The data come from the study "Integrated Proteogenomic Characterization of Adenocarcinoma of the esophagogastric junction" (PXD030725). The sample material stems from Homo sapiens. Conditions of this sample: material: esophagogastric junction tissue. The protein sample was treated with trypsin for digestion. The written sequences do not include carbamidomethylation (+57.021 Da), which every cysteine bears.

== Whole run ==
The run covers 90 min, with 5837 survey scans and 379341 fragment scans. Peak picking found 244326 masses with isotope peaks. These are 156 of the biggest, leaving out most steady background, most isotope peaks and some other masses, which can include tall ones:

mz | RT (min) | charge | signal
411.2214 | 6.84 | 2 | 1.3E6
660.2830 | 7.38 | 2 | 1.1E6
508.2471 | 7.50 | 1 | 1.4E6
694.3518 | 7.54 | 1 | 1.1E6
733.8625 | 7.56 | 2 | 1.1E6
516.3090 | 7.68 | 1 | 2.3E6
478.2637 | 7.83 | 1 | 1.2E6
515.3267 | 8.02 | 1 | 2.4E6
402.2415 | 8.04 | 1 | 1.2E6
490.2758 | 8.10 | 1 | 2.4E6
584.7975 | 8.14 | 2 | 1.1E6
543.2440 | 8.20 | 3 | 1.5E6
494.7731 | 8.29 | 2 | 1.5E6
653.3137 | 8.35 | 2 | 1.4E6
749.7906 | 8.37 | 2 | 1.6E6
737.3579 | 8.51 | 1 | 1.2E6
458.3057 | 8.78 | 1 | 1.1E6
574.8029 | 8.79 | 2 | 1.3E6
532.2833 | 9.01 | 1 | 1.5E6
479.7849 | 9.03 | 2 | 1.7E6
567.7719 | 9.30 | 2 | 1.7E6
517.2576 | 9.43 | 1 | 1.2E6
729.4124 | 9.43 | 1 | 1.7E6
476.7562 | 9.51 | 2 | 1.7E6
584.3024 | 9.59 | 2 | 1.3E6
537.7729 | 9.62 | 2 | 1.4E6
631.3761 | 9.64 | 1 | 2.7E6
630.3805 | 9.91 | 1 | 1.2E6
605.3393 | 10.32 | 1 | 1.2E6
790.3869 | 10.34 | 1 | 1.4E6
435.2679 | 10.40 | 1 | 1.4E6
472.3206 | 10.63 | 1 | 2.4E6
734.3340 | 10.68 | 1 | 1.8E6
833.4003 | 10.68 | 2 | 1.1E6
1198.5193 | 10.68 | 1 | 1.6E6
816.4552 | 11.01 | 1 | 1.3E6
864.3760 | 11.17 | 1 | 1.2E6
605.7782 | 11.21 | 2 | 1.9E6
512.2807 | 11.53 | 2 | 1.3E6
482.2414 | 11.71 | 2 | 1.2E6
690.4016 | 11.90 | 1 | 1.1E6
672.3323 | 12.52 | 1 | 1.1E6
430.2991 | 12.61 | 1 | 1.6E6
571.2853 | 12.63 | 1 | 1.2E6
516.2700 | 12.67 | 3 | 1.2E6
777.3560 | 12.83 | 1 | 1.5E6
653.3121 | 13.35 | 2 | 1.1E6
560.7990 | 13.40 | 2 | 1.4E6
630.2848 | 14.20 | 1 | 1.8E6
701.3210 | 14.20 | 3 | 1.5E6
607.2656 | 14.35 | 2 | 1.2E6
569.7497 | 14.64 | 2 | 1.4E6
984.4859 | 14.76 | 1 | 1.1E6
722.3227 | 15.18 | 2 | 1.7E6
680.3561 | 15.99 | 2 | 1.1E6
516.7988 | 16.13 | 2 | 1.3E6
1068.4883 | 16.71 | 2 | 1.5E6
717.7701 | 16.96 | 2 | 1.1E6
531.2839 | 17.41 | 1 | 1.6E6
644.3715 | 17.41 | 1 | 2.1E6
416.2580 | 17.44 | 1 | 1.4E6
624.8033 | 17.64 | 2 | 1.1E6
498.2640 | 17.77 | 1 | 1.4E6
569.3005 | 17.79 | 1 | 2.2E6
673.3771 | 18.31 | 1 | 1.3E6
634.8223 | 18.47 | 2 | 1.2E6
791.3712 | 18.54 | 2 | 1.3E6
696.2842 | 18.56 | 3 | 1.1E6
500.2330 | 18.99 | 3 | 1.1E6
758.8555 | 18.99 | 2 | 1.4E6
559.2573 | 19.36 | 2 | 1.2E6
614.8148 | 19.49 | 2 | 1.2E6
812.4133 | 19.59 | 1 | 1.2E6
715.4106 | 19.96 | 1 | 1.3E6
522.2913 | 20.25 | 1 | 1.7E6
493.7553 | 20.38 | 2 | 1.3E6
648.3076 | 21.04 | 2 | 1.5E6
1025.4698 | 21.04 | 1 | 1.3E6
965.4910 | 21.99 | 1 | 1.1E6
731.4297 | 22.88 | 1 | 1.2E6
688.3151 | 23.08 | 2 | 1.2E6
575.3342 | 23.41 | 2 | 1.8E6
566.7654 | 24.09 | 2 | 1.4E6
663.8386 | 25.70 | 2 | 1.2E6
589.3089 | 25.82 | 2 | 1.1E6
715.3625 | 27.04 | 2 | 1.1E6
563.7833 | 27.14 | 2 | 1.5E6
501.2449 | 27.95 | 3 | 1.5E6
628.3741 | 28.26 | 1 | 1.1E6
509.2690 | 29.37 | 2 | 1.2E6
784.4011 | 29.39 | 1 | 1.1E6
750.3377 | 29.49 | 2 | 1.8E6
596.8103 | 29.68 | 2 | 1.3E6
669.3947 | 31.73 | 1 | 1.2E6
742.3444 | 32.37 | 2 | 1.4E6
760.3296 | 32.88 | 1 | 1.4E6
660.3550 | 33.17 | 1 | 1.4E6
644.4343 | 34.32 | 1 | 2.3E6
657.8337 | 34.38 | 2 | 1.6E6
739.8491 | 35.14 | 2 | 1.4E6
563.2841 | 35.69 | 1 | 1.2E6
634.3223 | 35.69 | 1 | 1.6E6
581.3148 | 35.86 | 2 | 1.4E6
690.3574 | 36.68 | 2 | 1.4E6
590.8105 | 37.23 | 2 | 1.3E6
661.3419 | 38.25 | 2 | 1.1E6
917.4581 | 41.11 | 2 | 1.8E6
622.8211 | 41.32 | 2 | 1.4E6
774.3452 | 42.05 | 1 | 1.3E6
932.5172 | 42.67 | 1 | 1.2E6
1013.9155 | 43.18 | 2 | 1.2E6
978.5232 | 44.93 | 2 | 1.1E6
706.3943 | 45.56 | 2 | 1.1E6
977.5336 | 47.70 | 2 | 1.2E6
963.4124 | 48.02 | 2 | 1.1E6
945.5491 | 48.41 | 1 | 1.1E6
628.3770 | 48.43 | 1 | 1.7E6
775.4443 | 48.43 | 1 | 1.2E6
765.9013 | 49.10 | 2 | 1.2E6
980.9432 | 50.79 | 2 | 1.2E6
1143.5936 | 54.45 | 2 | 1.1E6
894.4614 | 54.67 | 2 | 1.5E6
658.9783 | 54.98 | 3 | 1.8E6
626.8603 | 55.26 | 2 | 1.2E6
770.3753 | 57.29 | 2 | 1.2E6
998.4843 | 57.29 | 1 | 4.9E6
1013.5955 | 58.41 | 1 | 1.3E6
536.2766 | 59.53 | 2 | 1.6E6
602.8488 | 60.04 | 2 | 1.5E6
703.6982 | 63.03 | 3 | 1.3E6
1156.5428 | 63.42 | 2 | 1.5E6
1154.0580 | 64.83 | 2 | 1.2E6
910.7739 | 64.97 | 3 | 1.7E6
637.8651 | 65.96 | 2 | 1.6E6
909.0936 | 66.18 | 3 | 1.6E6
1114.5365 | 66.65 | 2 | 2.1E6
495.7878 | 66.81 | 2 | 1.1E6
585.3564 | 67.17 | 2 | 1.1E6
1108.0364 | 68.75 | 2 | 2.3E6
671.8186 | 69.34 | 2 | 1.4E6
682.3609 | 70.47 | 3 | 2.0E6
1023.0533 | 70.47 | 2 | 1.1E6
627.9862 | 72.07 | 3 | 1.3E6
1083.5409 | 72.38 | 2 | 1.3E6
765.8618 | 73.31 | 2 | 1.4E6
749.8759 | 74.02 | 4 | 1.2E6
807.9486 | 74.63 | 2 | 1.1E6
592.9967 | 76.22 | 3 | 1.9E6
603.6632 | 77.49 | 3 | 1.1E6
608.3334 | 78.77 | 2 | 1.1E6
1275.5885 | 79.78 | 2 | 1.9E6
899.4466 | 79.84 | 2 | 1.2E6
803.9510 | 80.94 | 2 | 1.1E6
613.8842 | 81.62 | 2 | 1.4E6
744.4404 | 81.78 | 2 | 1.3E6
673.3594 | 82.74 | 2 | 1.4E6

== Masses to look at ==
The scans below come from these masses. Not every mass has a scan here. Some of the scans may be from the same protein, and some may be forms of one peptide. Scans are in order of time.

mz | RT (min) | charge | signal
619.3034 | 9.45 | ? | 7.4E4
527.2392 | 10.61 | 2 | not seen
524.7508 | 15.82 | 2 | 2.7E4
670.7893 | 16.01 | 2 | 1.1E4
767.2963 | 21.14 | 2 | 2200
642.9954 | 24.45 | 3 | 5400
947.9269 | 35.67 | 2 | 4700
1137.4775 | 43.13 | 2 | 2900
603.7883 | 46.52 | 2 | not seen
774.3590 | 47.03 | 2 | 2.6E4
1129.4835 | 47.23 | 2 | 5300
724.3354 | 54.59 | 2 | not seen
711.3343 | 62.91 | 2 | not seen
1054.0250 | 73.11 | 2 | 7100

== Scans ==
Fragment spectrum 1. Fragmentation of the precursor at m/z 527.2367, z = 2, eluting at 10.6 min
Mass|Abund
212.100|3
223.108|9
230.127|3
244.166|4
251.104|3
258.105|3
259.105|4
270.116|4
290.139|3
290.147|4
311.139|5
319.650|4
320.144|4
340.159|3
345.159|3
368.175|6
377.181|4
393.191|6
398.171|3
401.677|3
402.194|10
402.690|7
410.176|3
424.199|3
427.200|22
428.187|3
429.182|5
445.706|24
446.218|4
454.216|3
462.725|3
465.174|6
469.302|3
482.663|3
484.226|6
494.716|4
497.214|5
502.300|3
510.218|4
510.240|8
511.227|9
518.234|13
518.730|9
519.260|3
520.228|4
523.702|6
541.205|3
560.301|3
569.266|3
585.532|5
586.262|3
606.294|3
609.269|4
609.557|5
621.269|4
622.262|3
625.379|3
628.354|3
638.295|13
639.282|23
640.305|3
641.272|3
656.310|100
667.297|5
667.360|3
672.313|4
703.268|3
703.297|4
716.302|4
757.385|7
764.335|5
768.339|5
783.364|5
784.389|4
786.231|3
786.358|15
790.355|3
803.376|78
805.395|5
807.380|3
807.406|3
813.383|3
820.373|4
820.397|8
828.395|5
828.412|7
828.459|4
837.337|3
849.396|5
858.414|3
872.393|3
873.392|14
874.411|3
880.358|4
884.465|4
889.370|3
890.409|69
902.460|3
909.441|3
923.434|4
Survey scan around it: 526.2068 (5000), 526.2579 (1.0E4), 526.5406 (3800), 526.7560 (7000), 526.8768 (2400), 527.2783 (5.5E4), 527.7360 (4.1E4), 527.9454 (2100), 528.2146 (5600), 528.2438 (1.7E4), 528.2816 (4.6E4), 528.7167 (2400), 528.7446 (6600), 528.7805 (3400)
Sequence: YSFQTHDR
Estimated probability: 0.99
From: RAC-alpha serine/threonine-protein kinase (AKT1, P31749)
Interpreted peaks:
- y5, 656.310
- y6, 803.376
- y7, 890.409
- y7(2+), 445.706
- y5-NH3, 639.282
- y3, 427.200
- y6-NH3, 786.358
- y7-NH3, 873.392
- y5-H2O, 638.295
- parent-H2O(2+), 518.234
- y6(2+), 402.194
- a2, 223.108
- parent-NH3(2+), 518.730
- y4-NH3, 511.227
- y4-H2O, 510.240
- y6-H2O(2+), 393.191
- b6, 764.335
- b5-H2O, 609.269
- y5-NH3(2+), 320.144
- y5-H2O(2+), 319.650
- y2, 290.147
- int(FQT), 377.181
- y3-NH3, 410.176
- b2, 251.104
- b3, 398.171
- y7-H2O, 872.393

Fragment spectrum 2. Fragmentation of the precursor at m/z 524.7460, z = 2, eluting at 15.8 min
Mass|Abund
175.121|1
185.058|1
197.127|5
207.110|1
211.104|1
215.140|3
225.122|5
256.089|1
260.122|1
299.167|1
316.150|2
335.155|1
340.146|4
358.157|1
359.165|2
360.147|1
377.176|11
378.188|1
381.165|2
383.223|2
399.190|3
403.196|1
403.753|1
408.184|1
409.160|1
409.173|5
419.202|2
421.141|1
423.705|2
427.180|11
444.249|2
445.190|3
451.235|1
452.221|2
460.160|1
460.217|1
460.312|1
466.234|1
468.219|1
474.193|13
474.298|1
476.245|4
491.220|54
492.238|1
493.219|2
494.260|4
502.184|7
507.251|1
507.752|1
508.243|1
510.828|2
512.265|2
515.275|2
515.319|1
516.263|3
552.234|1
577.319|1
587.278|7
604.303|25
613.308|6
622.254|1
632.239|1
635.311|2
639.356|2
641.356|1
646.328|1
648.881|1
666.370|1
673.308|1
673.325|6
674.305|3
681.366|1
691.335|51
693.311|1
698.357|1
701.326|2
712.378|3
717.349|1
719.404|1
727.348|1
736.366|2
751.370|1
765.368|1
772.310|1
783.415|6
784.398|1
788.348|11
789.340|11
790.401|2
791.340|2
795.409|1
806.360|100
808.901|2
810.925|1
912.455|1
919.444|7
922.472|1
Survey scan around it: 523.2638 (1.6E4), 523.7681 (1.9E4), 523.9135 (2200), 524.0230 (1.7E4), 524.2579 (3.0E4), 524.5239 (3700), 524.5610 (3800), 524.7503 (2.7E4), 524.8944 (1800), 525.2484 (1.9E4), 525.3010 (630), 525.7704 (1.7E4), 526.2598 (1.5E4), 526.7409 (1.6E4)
Sequence: ELDSLNSDR
Estimated probability: 0.99
From: D-beta-hydroxybutyrate dehydrogenase, mitochondrial (BDH1, Q02338)
Interpreted peaks:
- y7, 806.360
- y4, 491.220
- y6, 691.335
- y5, 604.303
- y4-NH3, 474.193
- b4-H2O, 427.180
- y3, 377.176
- y7-H2O, 788.348
- y7-NH3, 789.340
- y5-NH3, 587.278
- y8, 919.444
- y6-H2O, 673.325
- b2-H2O, 225.122
- b3-H2O, 340.146
- b4, 445.190
- y6-NH3, 674.305
- a2, 215.140
- y3-H2O, 359.165
- int(LDS), 316.150
- b3, 358.157
- y1, 175.121
- y3-NH3, 360.147

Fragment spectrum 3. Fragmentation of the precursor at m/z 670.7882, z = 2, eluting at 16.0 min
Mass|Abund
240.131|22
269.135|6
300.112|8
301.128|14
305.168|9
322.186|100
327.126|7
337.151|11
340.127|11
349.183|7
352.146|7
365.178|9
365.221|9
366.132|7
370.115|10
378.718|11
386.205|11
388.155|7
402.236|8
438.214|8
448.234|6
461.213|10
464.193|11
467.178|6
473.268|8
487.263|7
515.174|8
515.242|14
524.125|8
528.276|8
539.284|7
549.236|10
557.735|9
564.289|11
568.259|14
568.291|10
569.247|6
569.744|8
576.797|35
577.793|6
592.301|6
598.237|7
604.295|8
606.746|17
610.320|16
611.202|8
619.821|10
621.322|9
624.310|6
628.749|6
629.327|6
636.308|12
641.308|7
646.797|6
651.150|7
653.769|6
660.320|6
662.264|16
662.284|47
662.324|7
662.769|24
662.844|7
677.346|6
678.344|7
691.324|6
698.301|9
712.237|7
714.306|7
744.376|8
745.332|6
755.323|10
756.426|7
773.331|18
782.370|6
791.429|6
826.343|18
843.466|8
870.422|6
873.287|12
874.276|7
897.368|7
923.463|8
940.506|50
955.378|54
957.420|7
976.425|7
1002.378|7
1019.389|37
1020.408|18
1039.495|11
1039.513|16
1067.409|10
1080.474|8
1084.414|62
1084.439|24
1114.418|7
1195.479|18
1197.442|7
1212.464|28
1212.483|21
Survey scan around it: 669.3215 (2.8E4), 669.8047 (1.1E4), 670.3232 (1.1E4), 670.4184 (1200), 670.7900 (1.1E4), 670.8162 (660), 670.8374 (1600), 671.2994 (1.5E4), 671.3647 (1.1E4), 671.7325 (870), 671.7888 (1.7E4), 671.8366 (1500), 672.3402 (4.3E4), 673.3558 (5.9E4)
Sequence: KQEEEEMDFR
Estimated probability: 0.99
From: RAC-alpha serine/threonine-protein kinase (AKT1, P31749)
Interpreted peaks:
- y2, 322.186
- y8, 1084.414
- y7, 955.378
- parent-NH3(2+), 662.284
- b8, 1019.389
- b2-NH3, 240.131
- y9, 1212.483
- b6, 773.331
- y9-NH3, 1195.479
- y6, 826.343
- y9(2+), 606.746
- y4, 568.259
- b4, 515.242
- b3, 386.205
- b6-H2O, 755.323
- y8-NH3, 1067.409
- b8-NH3, 1002.378
- y9-NH3(2+), 598.237
- a6, 745.332

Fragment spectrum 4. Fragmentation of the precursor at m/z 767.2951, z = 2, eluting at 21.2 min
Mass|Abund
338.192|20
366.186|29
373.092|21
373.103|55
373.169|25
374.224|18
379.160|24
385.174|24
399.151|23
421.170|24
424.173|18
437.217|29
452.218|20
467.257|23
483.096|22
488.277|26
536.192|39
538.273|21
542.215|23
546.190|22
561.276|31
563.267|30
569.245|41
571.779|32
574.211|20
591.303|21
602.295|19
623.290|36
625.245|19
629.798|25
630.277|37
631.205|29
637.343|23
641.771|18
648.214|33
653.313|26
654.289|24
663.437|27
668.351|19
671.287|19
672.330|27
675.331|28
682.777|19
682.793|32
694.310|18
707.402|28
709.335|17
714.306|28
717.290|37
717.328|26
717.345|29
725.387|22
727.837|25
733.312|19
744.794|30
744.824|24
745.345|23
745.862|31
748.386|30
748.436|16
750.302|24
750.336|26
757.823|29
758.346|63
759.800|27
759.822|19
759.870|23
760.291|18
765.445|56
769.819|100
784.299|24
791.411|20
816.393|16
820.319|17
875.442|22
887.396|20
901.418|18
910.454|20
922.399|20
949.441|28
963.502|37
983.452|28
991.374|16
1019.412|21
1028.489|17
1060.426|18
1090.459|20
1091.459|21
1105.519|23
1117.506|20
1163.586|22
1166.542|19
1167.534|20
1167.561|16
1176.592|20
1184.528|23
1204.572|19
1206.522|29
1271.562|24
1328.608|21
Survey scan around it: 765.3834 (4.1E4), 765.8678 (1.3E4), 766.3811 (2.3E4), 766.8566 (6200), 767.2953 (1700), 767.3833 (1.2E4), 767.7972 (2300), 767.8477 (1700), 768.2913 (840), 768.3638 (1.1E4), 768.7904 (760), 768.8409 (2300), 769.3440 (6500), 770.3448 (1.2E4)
Sequence: no confident match

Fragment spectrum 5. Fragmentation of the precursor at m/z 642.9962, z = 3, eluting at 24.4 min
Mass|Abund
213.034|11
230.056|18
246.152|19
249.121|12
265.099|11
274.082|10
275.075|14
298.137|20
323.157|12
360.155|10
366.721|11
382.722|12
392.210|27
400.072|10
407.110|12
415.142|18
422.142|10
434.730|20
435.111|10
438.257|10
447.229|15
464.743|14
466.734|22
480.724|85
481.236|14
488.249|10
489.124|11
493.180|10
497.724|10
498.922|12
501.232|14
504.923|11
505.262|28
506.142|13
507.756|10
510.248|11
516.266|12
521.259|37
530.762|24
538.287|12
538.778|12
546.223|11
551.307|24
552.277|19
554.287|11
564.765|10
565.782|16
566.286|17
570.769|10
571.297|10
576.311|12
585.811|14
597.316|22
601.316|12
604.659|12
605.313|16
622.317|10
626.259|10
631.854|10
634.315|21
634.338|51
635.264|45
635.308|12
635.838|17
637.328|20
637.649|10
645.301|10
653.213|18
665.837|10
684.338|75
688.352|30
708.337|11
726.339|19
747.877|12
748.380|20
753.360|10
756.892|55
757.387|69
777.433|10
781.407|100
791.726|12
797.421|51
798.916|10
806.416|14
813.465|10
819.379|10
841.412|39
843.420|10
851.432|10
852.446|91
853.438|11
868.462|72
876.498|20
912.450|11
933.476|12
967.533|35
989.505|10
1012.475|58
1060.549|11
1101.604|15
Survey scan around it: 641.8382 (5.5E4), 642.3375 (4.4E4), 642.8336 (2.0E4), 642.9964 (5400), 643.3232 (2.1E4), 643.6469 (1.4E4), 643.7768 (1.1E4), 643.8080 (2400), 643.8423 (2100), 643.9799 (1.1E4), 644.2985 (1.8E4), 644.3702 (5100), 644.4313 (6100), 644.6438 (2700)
Sequence: DSLVHSSPHVALSHVDAR
Estimated probability: 0.99
From: Prostaglandin F2 receptor negative regulator (PTGFRN, Q9P2B2)
Interpreted peaks:
- b9(2+), 480.724
- y6, 684.338
- y8, 868.462
- y14(2+) 13C, 757.387
- y14(2+), 756.892
- y7, 797.421
- b16(2+), 841.412
- b10-H2O(2+), 521.259
- y9, 967.533
- y13(2+), 688.352
- y5, 597.316
- parent-NH3(3+), 637.328
- y8(2+), 434.730
- y14-NH3(2+), 748.380
- b3-H2O, 298.137
- b7, 726.339
- y2, 246.152
- b5, 552.277
- b11(2+) 13C, 566.286
- y12-H2O(2+), 635.838
- b11(2+), 565.782
- y15(2+), 806.416
- y11(2+), 601.316
- y14-H2O(2+), 747.877
- b7-H2O, 708.337
- b13(2+), 665.837
- y8-NH3, 851.432
- b12(2+), 622.317

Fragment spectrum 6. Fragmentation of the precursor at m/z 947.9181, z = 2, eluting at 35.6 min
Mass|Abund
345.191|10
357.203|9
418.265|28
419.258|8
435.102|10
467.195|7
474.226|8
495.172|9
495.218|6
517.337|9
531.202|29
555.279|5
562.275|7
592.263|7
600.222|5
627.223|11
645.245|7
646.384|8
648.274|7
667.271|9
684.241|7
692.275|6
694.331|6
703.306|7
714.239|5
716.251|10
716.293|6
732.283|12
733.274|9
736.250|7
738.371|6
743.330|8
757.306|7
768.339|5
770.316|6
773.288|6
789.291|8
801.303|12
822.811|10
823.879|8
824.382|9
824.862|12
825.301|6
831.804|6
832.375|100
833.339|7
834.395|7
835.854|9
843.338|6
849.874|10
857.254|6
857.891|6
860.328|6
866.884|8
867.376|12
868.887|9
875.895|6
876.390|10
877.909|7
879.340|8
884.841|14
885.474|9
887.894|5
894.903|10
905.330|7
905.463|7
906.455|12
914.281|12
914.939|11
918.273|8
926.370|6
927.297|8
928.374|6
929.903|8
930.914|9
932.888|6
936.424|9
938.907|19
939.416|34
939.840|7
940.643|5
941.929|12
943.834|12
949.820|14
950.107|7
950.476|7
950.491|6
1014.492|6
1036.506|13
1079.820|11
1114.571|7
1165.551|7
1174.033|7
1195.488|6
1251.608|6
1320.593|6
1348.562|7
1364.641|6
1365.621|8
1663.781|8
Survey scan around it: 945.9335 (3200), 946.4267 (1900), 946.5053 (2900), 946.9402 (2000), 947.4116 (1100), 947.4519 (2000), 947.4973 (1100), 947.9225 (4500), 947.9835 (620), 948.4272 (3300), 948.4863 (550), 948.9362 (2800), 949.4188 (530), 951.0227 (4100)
Sequence: SGSPSDNSGAEEMEVSLAK
Estimated probability: 0.99
From: RAC-alpha serine/threonine-protein kinase (AKT1, P31749)
Interpreted peaks:
- y16(2+), 832.375
- parent-NH3(2+), 939.416
- b6, 531.202
- y4, 418.265
- parent-H2O(2+), 938.907
- y17-NH3(2+), 867.376
- y8, 906.455
- b8, 732.283
- y17(2+) 13C, 876.390
- y5, 517.337
- y16-NH3(2+) 13C, 824.382
- y16-NH3(2+), 823.879
- y17-H2O(2+), 866.884
- b9, 789.291
- y6, 646.384
- y16, 1663.781
- b7, 645.245
- y17(2+), 875.895
- y13, 1364.641
- b10, 860.328

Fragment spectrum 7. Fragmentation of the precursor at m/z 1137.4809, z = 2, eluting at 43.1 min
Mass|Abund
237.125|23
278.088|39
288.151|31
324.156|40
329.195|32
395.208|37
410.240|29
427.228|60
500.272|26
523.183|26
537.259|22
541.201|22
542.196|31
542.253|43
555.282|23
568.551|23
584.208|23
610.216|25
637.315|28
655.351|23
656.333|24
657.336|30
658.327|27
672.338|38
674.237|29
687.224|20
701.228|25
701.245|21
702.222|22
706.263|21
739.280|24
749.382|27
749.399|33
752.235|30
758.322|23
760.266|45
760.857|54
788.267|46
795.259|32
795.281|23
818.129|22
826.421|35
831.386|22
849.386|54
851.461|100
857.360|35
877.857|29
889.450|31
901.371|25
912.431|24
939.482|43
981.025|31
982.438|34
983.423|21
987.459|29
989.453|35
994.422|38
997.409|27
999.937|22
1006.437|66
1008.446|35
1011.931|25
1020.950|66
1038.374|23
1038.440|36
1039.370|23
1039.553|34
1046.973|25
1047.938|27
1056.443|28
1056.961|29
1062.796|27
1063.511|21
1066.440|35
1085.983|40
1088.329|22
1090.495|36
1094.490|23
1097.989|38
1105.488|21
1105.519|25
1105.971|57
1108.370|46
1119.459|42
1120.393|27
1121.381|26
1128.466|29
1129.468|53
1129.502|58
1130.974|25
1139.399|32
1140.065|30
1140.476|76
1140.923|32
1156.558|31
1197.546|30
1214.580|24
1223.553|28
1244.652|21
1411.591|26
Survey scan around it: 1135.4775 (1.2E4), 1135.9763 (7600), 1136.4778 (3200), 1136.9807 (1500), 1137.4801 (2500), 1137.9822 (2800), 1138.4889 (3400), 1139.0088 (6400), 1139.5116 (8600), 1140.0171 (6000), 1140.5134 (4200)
Sequence: M[+15.9949]ETYCSSGSTDTSPVIDAVTH
Estimated probability: 0.85
From: D-beta-hydroxybutyrate dehydrogenase, mitochondrial (BDH1, Q02338)
Interpreted peaks:
- y8, 851.461
- y4, 427.228
- b6, 788.267
- a6, 760.266
- y5, 542.253
- y10, 1039.553
- parent-H2O(2+), 1128.466
- b10, 1120.393
- b4-H2O, 523.183
- b5, 701.228
- y6, 655.351
- b4, 541.201
- parent-CH4SO(2+), 1105.488

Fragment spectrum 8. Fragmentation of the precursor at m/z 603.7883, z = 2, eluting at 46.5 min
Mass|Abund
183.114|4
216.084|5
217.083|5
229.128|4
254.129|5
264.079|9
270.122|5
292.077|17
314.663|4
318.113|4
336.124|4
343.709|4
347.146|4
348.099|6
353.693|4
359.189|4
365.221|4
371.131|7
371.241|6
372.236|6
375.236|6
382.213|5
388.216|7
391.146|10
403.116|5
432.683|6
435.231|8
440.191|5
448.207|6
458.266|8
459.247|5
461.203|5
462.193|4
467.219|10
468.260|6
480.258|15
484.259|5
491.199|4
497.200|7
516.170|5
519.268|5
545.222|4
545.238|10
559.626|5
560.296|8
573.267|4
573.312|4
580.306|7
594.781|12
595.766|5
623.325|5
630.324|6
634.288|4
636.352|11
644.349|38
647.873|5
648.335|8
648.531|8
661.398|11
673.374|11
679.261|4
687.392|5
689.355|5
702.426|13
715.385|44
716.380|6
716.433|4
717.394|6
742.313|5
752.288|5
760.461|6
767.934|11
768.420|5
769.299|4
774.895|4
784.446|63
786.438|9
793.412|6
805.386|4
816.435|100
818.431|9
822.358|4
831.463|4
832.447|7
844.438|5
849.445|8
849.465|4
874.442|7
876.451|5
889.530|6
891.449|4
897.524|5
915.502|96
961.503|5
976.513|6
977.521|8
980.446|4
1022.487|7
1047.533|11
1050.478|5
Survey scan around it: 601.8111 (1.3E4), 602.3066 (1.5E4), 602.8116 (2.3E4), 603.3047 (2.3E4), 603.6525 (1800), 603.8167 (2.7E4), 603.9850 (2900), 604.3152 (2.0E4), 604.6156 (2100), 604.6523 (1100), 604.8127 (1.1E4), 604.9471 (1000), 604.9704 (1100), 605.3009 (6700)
Sequence: CMVTAWSPVR
Estimated probability: 0.99
From: Prostaglandin F2 receptor negative regulator (PTGFRN, Q9P2B2)
Interpreted peaks:
- y7, 816.435
- y8, 915.502
- y6, 715.385
- y5, 644.349
- b2, 292.077
- parent-H2O(2+), 594.781
- b3, 391.146
- a2, 264.079
- y4, 458.266
- y3, 371.241
- b5-H2O, 545.222

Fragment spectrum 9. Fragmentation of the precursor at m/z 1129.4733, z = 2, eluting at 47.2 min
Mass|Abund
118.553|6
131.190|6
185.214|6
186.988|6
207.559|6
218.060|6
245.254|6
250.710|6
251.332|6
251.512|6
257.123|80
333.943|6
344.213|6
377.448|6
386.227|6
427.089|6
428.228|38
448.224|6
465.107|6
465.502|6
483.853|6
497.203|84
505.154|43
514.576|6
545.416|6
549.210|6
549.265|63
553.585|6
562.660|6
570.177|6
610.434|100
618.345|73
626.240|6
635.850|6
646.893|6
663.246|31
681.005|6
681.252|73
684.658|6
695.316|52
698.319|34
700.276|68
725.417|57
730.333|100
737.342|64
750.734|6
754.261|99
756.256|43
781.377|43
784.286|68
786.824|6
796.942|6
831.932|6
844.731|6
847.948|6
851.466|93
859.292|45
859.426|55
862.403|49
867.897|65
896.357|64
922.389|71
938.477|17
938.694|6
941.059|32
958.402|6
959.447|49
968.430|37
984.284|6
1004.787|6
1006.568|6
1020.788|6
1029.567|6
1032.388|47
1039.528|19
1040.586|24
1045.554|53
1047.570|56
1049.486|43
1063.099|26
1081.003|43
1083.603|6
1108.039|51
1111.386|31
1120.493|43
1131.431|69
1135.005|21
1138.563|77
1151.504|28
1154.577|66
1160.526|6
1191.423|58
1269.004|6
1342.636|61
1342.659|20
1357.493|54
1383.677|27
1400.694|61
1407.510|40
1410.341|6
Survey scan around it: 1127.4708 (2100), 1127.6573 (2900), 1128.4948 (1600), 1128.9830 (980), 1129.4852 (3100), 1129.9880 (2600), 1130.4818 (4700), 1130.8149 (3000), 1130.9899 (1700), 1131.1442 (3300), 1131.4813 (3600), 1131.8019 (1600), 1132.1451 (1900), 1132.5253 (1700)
Sequence: METYCSSGSTDTSPVIDAVTH
Estimated probability: 0.50
From: D-beta-hydroxybutyrate dehydrogenase, mitochondrial (BDH1, Q02338), if the peptide is right
Interpreted peaks:
- b6-H2O, 754.261
- y8, 851.466
- y2, 257.123
- y11, 1154.577
- b7, 859.292
- parent-H2O(2+), 1120.493
- b13, 1407.510
- y13, 1342.659
- y10, 1039.528
- y9, 938.477

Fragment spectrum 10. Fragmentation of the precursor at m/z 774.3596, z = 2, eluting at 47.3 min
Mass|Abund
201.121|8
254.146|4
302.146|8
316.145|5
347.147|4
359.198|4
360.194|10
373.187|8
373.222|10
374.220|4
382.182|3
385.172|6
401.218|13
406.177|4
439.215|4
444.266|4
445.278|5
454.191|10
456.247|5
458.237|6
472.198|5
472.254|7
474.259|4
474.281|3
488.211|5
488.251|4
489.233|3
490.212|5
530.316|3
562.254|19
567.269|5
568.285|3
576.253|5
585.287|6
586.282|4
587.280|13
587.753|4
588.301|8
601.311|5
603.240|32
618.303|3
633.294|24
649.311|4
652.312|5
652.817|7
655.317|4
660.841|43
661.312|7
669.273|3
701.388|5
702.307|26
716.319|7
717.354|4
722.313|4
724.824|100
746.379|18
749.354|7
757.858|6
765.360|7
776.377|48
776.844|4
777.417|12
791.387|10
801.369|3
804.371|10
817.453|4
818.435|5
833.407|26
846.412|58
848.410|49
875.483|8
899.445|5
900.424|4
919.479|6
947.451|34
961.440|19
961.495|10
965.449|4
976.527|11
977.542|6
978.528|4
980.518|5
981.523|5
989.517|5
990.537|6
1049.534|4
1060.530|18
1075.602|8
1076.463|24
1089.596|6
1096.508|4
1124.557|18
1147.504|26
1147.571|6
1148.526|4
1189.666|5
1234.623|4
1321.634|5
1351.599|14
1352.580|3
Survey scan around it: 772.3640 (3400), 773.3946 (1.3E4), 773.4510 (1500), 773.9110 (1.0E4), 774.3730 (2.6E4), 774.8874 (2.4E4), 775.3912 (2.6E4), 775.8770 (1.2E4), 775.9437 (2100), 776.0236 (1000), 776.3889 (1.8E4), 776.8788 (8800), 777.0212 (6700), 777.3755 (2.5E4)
Sequence: VPGFADDPTELACR
Estimated probability: 0.99
From: Prostaglandin F2 receptor negative regulator (PTGFRN, Q9P2B2)
Interpreted peaks:
- y13(2+), 724.824
- y7, 846.412
- int(PGFADD), 603.240
- y10, 1147.504
- b7, 702.307
- y9, 1076.463
- y8, 961.440
- y12, 1351.599
- b4, 401.218
- b6, 587.280
- a4, 373.222
- int(PGFA), 373.187
- y13-NH3(2+), 716.319
- b5, 472.254
- parent-H2O(2+), 765.360
- y6, 749.354
- int(PGFAD), 488.211
- b3, 254.146

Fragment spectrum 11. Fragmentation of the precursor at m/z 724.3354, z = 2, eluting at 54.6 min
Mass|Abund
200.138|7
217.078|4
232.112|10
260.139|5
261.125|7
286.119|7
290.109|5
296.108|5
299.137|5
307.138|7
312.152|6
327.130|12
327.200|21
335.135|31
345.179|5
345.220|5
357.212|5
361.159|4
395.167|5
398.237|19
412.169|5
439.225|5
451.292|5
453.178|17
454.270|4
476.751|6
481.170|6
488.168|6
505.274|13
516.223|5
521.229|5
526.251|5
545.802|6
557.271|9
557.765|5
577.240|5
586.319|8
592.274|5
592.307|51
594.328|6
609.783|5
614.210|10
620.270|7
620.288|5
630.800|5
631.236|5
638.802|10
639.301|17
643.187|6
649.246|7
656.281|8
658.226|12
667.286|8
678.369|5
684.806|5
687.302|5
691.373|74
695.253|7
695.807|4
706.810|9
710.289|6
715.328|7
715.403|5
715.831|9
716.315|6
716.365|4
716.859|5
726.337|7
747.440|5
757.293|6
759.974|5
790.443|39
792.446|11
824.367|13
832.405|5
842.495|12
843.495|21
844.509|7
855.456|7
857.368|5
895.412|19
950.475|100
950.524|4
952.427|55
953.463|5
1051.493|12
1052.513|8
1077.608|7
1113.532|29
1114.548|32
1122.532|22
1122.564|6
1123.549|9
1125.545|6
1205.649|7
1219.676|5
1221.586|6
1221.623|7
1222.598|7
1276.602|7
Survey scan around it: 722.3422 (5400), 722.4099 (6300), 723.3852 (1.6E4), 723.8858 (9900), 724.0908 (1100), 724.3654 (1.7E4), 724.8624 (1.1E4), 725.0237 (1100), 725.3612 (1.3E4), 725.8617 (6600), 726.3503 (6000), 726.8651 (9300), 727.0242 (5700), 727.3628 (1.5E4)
Sequence: GNYYCVVSAWTK
Estimated probability: 0.99
From: Prostaglandin F2 receptor negative regulator (PTGFRN, Q9P2B2)
Interpreted peaks:
- y8, 950.475
- y6, 691.373
- y5, 592.307
- y7, 790.443
- b3, 335.135
- y9, 1113.532
- y4, 505.274
- b5, 658.226
- y10(2+), 638.802
- parent-H2O(2+) 13C, 715.831
- y9(2+), 557.271
- a3, 307.138
- parent-H2O(2+), 715.328
- y10, 1276.602
- b4-NH3, 481.170
- b6, 757.293
- y11-NH3(2+), 687.302
- int(VVSA), 357.212
Probable second peptide in the scan: NIVAVGAGFCDGLR, 2+, precursor 724.87. Ions: b3 327.200, y3 345.220, b4 398.237, y7 824.367, y9 952.427, y10 1051.493, y11 1122.532

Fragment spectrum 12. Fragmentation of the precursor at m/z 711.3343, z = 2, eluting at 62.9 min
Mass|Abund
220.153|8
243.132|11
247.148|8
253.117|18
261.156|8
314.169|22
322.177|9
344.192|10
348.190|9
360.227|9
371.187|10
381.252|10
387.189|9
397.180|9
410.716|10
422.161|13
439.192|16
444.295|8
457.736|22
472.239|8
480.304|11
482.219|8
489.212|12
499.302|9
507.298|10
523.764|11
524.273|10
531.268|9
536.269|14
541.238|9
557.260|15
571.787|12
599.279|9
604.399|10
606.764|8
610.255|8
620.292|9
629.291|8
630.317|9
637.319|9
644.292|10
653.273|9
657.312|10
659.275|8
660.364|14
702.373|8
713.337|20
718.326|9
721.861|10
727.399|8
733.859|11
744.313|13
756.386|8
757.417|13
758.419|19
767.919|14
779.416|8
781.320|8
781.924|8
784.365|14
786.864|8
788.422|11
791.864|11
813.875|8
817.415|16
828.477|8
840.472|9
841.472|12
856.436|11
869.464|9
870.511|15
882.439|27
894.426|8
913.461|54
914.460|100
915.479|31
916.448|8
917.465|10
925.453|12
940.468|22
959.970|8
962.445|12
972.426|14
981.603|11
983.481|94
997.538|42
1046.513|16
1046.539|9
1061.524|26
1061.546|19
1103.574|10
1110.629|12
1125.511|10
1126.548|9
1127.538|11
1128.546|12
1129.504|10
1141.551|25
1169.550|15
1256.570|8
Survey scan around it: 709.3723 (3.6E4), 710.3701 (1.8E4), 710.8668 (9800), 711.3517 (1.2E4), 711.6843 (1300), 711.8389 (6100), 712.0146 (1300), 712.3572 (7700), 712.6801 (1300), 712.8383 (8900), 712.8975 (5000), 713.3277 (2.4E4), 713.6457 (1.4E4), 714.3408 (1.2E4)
Sequence: ADDVRPEVTWSF
Estimated probability: 0.60
From: Prostaglandin F2 receptor negative regulator (PTGFRN, Q9P2B2), if the peptide is right
Interpreted peaks:
- b9, 983.481
- b8, 882.439
- a10, 1141.551
- y2, 253.117
- y3, 439.192
- b5, 557.260
- b10, 1169.550
- b11-NH3(2+), 620.292
- b11, 1256.570

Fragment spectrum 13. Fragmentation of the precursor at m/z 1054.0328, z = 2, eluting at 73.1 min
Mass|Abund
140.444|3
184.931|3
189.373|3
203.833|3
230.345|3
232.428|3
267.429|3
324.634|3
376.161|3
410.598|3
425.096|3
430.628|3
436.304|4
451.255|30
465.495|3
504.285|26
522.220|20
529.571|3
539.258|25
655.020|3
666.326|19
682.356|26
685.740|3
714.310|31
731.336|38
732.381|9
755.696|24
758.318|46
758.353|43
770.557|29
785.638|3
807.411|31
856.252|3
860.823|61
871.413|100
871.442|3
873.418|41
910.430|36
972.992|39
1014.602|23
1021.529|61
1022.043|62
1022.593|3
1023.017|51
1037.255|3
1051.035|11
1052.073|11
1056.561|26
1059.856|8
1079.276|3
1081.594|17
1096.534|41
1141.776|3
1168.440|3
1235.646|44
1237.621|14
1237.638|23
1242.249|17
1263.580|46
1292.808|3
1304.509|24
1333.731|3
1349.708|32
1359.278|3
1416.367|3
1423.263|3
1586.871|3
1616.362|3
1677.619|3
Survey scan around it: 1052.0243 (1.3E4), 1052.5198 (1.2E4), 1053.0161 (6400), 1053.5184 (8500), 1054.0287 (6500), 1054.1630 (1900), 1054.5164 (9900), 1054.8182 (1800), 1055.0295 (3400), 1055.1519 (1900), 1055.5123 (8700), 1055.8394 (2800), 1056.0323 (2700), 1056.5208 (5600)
Sequence: REEERSPAAPPPLPTTSSGK
Estimated probability: 0.35
Interpreted peaks:
- y11, 1081.594

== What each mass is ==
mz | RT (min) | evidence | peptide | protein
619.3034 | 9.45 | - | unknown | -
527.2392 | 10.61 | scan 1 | YSFQTHDR | AKT1
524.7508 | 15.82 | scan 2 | ELDSLNSDR | BDH1
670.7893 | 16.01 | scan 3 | KQEEEEMDFR | AKT1
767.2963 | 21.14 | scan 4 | unknown | -
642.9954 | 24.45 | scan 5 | DSLVHSSPHVALSHVDAR | PTGFRN
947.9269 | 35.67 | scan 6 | SGSPSDNSGAEEMEVSLAK | AKT1
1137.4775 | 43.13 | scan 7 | M[+15.9949]ETYCSSGSTDTSPVIDAVTH | BDH1
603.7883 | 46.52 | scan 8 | CMVTAWSPVR | PTGFRN
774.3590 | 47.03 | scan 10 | VPGFADDPTELACR | PTGFRN
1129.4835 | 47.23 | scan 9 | METYCSSGSTDTSPVIDAVTH (uncertain) | BDH1, if the peptide is right
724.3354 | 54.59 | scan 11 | GNYYCVVSAWTK | PTGFRN
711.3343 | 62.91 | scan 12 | ADDVRPEVTWSF (uncertain) | PTGFRN, if the peptide is right
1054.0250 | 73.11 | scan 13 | REEERSPAAPPPLPTTSSGK (only a guess) | -

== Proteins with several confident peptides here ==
- Scans 1, 3 and 6: 3 peptides of RAC-alpha serine/threonine-protein kinase (AKT1, P31749). These scans cover residues 112-140 and 215-222 of its 480 residues.
- Scans 2 and 7: 2 peptides of D-beta-hydroxybutyrate dehydrogenase, mitochondrial (BDH1, Q02338). These scans cover residues 98-106 and 284-304 of its 343 residues. Scan 9 may belong here too.
- Scans 5, 8, 10 and 11: 4 peptides of Prostaglandin F2 receptor negative regulator (PTGFRN, Q9P2B2). These scans cover residues 337-354, 417-430, 511-522 and 655-664 of its 879 residues. Scan 12 may belong here too.